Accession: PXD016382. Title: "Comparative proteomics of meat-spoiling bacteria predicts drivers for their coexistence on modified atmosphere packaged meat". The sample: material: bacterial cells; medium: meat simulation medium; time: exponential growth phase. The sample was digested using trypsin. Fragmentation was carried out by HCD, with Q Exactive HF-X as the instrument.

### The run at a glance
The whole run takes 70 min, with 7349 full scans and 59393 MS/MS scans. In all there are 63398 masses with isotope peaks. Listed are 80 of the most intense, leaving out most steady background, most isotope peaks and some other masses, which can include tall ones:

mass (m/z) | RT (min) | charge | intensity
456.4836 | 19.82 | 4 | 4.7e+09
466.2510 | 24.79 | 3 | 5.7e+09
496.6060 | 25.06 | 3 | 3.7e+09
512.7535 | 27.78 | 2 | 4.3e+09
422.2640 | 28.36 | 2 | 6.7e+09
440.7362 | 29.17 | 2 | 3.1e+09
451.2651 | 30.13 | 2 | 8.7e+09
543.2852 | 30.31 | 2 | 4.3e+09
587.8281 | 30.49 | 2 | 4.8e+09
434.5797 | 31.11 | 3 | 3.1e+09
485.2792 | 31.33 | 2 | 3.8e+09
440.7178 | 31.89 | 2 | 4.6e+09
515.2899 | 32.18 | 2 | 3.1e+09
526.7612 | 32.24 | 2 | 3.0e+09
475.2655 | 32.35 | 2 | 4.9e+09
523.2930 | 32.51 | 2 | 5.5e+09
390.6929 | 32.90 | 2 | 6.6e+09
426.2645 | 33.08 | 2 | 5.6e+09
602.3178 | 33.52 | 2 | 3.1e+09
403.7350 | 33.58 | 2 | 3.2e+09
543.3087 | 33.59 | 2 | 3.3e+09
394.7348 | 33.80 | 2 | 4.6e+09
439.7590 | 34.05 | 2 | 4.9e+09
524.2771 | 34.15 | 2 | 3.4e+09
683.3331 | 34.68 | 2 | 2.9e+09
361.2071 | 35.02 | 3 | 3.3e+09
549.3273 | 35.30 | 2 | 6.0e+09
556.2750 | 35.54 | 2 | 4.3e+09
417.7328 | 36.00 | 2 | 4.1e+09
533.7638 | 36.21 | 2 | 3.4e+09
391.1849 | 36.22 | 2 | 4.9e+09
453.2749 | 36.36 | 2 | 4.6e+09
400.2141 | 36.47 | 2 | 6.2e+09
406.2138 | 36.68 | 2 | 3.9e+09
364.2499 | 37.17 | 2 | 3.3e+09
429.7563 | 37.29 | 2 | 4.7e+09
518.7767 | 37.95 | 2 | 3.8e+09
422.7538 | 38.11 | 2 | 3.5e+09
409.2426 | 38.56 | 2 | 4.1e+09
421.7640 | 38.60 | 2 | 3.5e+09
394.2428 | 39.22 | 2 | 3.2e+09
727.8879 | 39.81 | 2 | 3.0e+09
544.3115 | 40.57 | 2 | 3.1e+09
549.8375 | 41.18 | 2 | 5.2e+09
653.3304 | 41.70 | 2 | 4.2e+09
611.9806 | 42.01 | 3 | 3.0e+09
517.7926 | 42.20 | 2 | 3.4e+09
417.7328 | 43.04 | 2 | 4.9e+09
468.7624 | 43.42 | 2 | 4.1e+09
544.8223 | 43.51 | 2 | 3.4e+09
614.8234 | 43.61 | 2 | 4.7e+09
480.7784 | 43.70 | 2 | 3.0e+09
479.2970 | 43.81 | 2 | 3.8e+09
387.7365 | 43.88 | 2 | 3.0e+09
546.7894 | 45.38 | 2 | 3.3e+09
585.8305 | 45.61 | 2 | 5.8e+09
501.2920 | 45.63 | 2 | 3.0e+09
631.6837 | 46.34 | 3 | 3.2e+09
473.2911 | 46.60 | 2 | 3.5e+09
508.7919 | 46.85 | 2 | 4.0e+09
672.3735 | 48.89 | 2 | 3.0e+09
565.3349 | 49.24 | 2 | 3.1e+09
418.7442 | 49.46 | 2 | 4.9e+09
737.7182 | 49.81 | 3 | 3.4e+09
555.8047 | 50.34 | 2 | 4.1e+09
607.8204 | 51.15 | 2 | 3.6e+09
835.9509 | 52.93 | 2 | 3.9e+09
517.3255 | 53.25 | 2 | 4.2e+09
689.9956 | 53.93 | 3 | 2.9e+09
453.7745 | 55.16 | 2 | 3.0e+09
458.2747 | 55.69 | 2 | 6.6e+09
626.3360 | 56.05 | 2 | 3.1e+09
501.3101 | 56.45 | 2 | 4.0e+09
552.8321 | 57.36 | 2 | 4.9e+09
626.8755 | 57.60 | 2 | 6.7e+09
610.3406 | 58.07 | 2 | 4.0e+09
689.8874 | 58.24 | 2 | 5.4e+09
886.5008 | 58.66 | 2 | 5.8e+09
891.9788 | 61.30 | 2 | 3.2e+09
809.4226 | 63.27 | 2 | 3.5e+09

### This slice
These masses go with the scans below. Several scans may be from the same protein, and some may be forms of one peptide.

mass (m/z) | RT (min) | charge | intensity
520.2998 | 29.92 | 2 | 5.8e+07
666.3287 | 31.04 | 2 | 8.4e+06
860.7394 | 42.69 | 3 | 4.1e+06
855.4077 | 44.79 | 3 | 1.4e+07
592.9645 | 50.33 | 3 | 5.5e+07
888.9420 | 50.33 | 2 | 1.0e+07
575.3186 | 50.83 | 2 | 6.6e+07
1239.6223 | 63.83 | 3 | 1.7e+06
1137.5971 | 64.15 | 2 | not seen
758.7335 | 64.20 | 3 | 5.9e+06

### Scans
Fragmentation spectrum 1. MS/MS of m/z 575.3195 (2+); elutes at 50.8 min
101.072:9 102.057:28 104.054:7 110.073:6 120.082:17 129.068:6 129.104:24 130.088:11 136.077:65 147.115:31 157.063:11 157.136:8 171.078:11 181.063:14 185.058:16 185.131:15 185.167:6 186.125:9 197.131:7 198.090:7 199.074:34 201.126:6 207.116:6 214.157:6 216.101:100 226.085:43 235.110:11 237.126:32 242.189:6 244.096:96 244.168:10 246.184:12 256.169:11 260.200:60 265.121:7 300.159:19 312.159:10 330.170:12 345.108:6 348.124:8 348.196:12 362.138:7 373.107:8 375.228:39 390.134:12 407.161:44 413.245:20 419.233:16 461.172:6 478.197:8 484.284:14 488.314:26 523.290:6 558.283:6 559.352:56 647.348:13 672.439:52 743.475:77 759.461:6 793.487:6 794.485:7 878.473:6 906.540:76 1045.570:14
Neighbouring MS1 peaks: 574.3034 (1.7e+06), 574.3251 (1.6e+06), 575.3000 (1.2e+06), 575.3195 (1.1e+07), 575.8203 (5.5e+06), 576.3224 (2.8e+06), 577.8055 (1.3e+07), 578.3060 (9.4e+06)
Ion assignments:
y1 147.115
y2 260.200
y3 375.228
y4 488.314
y5 559.352
y6 672.439
y7 743.475
y8 906.540
b2 244.096
b3 407.161
b4 478.197
y1-H2O 129.104
y1-NH3 130.088
y2-H2O 242.189
b2-H2O 226.085
b3-NH3 390.134
b4-NH3 461.172
a2 216.101
int. AL-CO 157.136
int. AL 185.131
int. YA-CO 207.116
int. YA 235.110
int. ALA 256.169
int. AID 300.159
int. YAL 348.196
int. LAID 413.245
int. YALA 419.233
Imm-E 102.057
Imm-Y 136.077
Possible peptides: {"NEYALAIDLK": "firm, 99%"}
Source protein: ABC transporter ATP-binding protein (C122C_1635, A0A9Q3SYT8)

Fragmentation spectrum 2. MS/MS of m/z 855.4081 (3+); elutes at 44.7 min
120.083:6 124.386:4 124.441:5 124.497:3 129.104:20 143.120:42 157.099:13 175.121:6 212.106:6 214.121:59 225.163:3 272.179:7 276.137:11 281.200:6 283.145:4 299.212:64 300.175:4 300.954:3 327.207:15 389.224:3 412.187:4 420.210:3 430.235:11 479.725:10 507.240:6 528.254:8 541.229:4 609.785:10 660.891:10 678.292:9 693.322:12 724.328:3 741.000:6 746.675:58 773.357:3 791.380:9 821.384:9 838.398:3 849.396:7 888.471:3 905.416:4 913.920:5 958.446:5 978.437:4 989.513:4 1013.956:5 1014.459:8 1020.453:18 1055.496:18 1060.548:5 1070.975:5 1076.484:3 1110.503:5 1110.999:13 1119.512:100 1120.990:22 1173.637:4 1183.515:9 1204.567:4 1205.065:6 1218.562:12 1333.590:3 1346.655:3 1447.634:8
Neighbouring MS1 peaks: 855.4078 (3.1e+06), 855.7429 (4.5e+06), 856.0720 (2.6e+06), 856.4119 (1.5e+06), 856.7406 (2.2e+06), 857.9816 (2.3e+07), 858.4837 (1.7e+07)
Ion assignments:
y1 175.121
y4 420.210
y5 507.240
y6 693.322
y7 821.384
y8 958.446
y8(2+) 479.725
y9 1055.496
y9(2+) 528.254
y10 1218.562
y10(2+) 609.785
y11 1333.590
y12 1447.634
y12(2+) 724.328
y14(2+) 849.396
y15(2+) 913.920
y16(2+) 978.437
y17(2+) 1013.956
y18(2+) 1070.975
y19(2+) 1119.512
y21(2+) 1204.567
b2 157.099
b3 214.121
b4 327.207
b13 1346.655
y19-H2O(2+) 1110.503
y19-NH3(2+) 1110.999
a2 129.104
a4 299.212
int. PN 212.106
int. PNA 283.145
int. PNAE 412.187
int. PNAEE 541.229
int. PNAEEH 678.292
y17(2+) isotope 1014.459
y21(2+) isotope 1205.065
Possible peptides: {"GVGIPNAEEHINDYPHQWSGGMR": "firm, 99%"}
Source protein: ABC transporter ATP-binding protein (C122C_1635, A0A9Q3SYT8)

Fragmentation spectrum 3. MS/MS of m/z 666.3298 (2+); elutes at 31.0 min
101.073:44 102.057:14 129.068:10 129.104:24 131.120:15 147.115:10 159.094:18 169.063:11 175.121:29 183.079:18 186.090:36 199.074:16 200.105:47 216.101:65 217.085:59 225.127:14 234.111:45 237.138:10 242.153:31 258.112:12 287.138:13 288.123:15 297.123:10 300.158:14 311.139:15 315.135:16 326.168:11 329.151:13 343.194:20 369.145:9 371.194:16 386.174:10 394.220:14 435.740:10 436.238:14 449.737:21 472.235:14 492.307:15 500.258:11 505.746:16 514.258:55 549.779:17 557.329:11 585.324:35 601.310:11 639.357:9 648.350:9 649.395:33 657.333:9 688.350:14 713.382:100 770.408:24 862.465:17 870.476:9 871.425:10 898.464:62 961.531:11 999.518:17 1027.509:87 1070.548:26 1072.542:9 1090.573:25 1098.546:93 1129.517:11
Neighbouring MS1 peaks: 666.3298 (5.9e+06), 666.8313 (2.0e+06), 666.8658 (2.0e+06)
Ion assignments:
y2 234.111
b2 343.194
b3 472.235
b4 585.324
b5 713.382
b6 770.408
b7 898.464
b7(2+) 449.737
b8 1027.509
b8(2+) 514.258
b9 1098.546
b9(2+) 549.779
y2-H2O 216.101
y2-NH3 217.085
y3-H2O 287.138
y3-NH3 288.123
b2-NH3 326.168
b8-NH3(2+) 505.746
a4 557.329
a8 999.518
a9 1070.548
precursor-H2O(2+) 657.333
int. QG 186.090
int. AQ 200.105
int. IQ 242.153
int. QE 258.112
int. GQE-H2O 297.123
int. QEA-H2O 311.139
int. GQE 315.135
int. QEA 329.151
int. GQEA 386.174
Imm-Q 101.073
Imm-E 102.057
Imm-W 159.094
Possible peptides: {"WREIQGQEAQS": "firm, 99%"}
Source protein: ABC transporter ATP-binding protein (C122C_1635, A0A9Q3SYT8)

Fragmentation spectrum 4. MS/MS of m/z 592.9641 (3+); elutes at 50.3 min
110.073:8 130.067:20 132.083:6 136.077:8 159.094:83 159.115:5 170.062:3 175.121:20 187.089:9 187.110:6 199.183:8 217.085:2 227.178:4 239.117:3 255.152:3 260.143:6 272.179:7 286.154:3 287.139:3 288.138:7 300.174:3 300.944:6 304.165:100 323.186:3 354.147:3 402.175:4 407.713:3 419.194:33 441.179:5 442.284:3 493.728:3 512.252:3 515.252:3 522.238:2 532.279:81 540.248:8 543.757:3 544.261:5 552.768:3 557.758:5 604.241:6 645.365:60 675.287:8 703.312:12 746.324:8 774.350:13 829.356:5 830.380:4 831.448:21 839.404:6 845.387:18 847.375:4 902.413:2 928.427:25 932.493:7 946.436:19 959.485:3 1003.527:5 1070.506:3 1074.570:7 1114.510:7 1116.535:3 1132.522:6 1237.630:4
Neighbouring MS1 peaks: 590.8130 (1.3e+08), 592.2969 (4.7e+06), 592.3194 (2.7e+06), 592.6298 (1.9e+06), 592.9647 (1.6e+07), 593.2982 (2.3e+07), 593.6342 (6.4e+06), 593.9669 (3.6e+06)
Ion assignments:
y1 175.121
y2 304.165
y3 419.194
y4 532.279
y5 645.365
y5(2+) 323.186
y6 831.448
y7 932.493
y8 1003.527
y9 1074.570
y10 1237.630
y14(2+) 839.404
b2 187.110
b5 540.248
b6 703.312
b7 774.350
b8 845.387
b9 946.436
b10 1132.522
y2-H2O 286.154
y2-NH3 287.139
y4-NH3 515.252
y6-NH3(2+) 407.713
b5-H2O 522.238
b9-H2O 928.427
b10-H2O 1114.510
b10-H2O(2+) 557.758
a2 159.115
a5 512.252
int. LL-CO 199.183
int. DT 217.085
int. LL 227.178
int. TH 239.117
int. TW-CO 260.143
int. WL-CO 272.179
int. TW 288.138
int. WL 300.174
int. DTH 354.147
int. SDTH 441.179
Imm-H 110.073
Imm-Y 136.077
Imm-W 159.094
Possible peptides: {"VSDTHYAATWLLDER": "firm, 99%"}
Source protein: ABC transporter ATP-binding protein (C122C_1635, A0A9Q3SYT8)

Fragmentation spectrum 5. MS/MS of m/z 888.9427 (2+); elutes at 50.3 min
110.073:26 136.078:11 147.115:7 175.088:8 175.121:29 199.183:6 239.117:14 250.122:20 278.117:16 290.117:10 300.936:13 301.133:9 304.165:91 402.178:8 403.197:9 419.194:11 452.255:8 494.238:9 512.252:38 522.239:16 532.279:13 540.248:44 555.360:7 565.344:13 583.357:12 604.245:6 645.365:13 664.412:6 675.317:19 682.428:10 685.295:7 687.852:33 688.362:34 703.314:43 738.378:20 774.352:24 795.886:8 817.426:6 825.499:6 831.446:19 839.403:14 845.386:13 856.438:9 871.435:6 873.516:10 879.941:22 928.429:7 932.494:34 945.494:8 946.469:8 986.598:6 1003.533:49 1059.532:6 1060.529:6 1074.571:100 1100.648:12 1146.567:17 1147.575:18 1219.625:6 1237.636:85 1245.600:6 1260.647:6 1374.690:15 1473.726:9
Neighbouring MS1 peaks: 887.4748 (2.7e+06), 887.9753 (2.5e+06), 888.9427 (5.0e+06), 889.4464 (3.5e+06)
Same neutral mass as scan 4, at another charge and at about the same time. Shared peaks include scan 4's y4, y5, y6, y7, y8, y9, y10 and y14(2+).
Ion assignments:
y1 175.121
y2 304.165
y3 419.194
y4 532.279
y5 645.365
y6 831.446
y7 932.494
y8 1003.533
y9 1074.571
y10 1237.636
y11 1374.690
y11(2+) 687.852
y12(2+) 738.378
y13(2+) 795.886
y14(2+) 839.403
b5 540.248
b6 703.314
b7 774.352
b8 845.386
b11 1245.600
b13 1473.726
y10-H2O 1219.625
b5-H2O 522.239
b9-H2O 928.429
a5 512.252
a6 675.317
precursor-H2O(2+) 879.941
int. TH 239.117
int. HY 301.133
Imm-H 110.073
Imm-Y 136.078
Possible peptides: {"VSDTHYAATWLLDER": "firm, 99%"}
Source protein: ABC transporter ATP-binding protein (C122C_1635, A0A9Q3SYT8)

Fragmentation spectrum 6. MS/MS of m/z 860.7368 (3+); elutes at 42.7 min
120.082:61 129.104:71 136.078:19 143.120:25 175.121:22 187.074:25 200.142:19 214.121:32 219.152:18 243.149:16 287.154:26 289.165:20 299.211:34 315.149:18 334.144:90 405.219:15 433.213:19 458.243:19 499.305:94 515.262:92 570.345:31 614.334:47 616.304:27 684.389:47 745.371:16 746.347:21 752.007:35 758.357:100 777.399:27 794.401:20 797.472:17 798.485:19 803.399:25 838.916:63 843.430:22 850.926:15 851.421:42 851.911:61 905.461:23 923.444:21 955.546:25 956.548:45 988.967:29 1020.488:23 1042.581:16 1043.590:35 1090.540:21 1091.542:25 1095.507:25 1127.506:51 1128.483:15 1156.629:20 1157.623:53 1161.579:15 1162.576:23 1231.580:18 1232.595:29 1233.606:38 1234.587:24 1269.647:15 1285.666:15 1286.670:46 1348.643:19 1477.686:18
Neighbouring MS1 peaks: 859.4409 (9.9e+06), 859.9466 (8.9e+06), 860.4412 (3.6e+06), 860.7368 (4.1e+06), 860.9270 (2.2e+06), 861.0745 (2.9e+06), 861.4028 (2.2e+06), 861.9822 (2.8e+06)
Compared with scan 2, the neutral mass is about 15.99 Da heavier. Recurring here: scan 2's b3 and y1. Moved by the same mass, divided by the ion's charge: scan 2's y19(2+) to 1127.506.
Ion assignments:
y1 175.121
y19(2+) 1127.506
b3 214.121
b12(2+) 616.304
b14-H2O(2+) 746.347
b18-H2O(2+) 1020.488
a2 129.104
Imm-Y 136.078
Possible peptides: {"GVGIPNAEEHINDYPHQWSGGM[Oxidation]R": "tentative, 60%"}
Source protein: ABC transporter ATP-binding protein (C122C_1635, A0A9Q3SYT8), if the peptide is right

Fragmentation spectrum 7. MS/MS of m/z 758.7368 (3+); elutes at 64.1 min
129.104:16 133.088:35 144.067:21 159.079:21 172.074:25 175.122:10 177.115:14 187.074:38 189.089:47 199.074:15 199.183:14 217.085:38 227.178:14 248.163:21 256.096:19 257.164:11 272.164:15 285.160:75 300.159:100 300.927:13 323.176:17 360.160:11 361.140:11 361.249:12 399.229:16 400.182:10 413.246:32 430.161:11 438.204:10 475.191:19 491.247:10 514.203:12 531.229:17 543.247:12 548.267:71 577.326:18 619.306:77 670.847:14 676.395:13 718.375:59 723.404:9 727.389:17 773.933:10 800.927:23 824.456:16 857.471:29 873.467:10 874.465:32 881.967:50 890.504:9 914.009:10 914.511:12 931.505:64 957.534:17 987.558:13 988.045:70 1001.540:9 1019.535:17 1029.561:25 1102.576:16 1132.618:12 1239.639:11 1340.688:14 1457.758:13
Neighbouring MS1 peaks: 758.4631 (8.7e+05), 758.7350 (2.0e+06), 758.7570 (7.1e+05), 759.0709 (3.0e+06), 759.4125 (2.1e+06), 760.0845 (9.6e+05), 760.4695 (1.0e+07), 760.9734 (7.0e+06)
Ion assignments:
y1 175.122
y4 491.247
y5 548.267
y6 619.306
y7 718.375
y9 874.465
y10 987.558
y11 1102.576
y12 1239.639
y13 1340.688
y13(2+) 670.847
y14(2+) 727.389
y15(2+) 800.927
y16(2+) 857.471
y17(2+) 914.009
y18(2+) 957.534
y20(2+) 1029.561
b2 217.085
b4 361.140
b14 1457.758
b2-H2O 199.074
b3-H2O 256.096
b5-H2O 430.161
b6-H2O 543.247
a2 189.089
int. TG 159.079
int. II-CO 199.183
int. II 227.178
y17(2+) isotope 914.511
Possible peptides: {"DTGSSIIFITHDLGVVAGMANR": "firm, 99%"}
Source protein: ABC transporter ATP-binding protein (C122C_1635, A0A9Q3SYT8)
Further peaks fit a co-eluting peptide: DAILVDTTGQKIEDVVSEITK, charge 3, m/z 758.75; its peaks: b2 187.074, y2 248.163, b3 300.159, y3 361.249, b4 413.246, y5 577.326, y6 676.395, y9 1019.535, y10 1132.618

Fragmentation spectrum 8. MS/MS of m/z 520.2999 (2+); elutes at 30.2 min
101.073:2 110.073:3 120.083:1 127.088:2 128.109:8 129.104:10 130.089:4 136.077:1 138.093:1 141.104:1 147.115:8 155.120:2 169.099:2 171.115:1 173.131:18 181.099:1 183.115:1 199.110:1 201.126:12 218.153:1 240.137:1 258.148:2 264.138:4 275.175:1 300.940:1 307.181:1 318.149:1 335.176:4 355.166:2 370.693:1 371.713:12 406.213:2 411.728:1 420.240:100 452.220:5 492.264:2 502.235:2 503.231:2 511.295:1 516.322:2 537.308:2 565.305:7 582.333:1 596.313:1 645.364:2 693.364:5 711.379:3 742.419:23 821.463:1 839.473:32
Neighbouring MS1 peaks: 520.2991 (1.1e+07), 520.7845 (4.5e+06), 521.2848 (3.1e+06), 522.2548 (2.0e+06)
Ion assignments:
y1 147.115
y2 275.175
y4 516.322
y5 645.364
y6 742.419
y6(2+) 371.713
y7 839.473
y7(2+) 420.240
b2 201.126
y1-H2O 129.104
y1-NH3 130.089
y2-NH3 258.148
y7-H2O 821.463
y7-NH3(2+) 411.728
b2-H2O 183.115
a2 173.131
precursor-H2O(2+) 511.295
int. TP-CO 171.115
int. TP-H2O 181.099
int. TP 199.110
int. PEQ 355.166
int. PPEQ 452.220
int. PPEQI 565.305
int. PEQIQ 596.313
int. PPEQIQ 693.364
Imm-Q 101.073
Possible peptides: {"VTPPEQIQK": "firm, 99%"}
Source protein: ABC transporter ATP-binding protein (C122C_1635, A0A9Q3SYT8)

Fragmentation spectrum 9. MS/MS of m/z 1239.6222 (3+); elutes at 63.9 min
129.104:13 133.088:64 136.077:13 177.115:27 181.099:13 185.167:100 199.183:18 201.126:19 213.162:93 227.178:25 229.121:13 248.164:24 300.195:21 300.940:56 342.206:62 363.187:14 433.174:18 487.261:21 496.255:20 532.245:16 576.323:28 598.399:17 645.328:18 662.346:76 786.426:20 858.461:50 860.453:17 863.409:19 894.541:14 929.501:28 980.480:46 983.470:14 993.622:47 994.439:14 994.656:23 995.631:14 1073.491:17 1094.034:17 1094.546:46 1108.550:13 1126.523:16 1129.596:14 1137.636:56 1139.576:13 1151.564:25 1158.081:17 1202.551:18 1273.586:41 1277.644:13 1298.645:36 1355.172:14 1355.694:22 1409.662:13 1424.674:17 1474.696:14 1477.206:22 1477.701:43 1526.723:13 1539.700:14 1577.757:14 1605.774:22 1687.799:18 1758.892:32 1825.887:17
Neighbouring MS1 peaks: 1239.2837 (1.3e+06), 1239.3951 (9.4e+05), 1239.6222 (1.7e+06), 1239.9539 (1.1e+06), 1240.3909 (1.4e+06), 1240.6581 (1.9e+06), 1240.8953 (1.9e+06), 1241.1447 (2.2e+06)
Ion assignments:
y2 248.164
y3 363.187
y6 662.346
y9 994.439
y12 1277.644
y19(2+) 1094.034
y20(2+) 1151.564
y22(2+) 1298.645
y23(2+) 1355.172
y25(2+) 1477.206
y26(2+) 1526.723
y28(2+) 1605.774
b2 213.162
b3 342.206
b19(2+) 1126.523
y1-H2O 129.104
b4-H2O 487.261
b6-H2O 645.328
b24-NH3(2+) 1409.662
a2 185.167
Imm-Y 136.077
y25(2+) isotope 1477.701
Possible peptides: {"IVEYGTVDEIFFN[Deamidated]PQHPYTWGLLNSMPTTDTK with an M+2 precursor": "good, 85%"}
Source protein: ABC transporter ATP-binding protein (C122C_1635, A0A9Q3SYT8)

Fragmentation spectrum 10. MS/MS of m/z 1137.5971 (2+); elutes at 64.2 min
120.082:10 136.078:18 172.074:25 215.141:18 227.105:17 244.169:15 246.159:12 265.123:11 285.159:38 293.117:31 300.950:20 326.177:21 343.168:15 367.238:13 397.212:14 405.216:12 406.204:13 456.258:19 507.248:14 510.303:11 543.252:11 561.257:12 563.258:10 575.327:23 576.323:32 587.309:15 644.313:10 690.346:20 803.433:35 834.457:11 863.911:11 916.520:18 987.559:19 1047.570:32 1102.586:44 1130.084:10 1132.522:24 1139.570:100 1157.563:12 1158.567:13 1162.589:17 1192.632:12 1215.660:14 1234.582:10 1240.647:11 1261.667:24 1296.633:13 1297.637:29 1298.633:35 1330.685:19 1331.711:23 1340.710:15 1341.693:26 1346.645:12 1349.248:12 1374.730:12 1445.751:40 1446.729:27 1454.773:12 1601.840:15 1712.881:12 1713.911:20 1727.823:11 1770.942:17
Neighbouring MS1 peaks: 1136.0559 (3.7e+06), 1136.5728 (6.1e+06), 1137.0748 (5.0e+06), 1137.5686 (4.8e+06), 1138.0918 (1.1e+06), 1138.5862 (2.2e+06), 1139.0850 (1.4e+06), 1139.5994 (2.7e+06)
The same neutral mass as scan 7, at another charge and at about the same time. The peaks in common include scan 7's y10, y11 and y13.
Ion assignments:
y10 987.559
y11 1102.586
y13 1340.710
y16 1713.911
b6 561.257
b12(2+) 644.313
y3-NH3 343.168
b6-H2O 543.252
Imm-F 120.082
Possible peptides: {"DTGSSIIFITHDLGVVAGMANR": "tentative, 60%"}
Source protein: ABC transporter ATP-binding protein (C122C_1635, A0A9Q3SYT8), if the peptide is right

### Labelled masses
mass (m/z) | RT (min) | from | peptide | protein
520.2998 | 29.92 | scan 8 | VTPPEQIQK | ABC transporter ATP-binding protein (A0A9Q3SYT8)
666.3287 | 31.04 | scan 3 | WREIQGQEAQS | ABC transporter ATP-binding protein (A0A9Q3SYT8)
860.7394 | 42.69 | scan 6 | GVGIPNAEEHINDYPHQWSGGM[Oxidation]R (uncertain) | ABC transporter ATP-binding protein (A0A9Q3SYT8), if the peptide is right
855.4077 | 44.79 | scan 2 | GVGIPNAEEHINDYPHQWSGGMR | ABC transporter ATP-binding protein (A0A9Q3SYT8)
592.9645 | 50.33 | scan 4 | VSDTHYAATWLLDER | ABC transporter ATP-binding protein (A0A9Q3SYT8)
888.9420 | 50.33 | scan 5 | VSDTHYAATWLLDER | ABC transporter ATP-binding protein (A0A9Q3SYT8)
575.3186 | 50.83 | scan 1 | NEYALAIDLK | ABC transporter ATP-binding protein (A0A9Q3SYT8)
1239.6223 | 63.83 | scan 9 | IVEYGTVDEIFFN[Deamidated]PQHPYTWGLLNSMPTTDTK with an M+2 precursor | ABC transporter ATP-binding protein (A0A9Q3SYT8)
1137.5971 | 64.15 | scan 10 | DTGSSIIFITHDLGVVAGMANR (uncertain) | ABC transporter ATP-binding protein (A0A9Q3SYT8), if the peptide is right
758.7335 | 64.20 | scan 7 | DTGSSIIFITHDLGVVAGMANR | ABC transporter ATP-binding protein (A0A9Q3SYT8)

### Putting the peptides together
- Scans 1, 2, 3, 4, 5, 7, 8 and 9: 7 peptides of ABC transporter ATP-binding protein (C122C_1635, A0A9Q3SYT8). These scans cover residues 140-162, 205-226, 235-266, 293-302, 310-324, 328-336 and 341-351 of its 351 residues. Scans 6 and 10 may belong here too.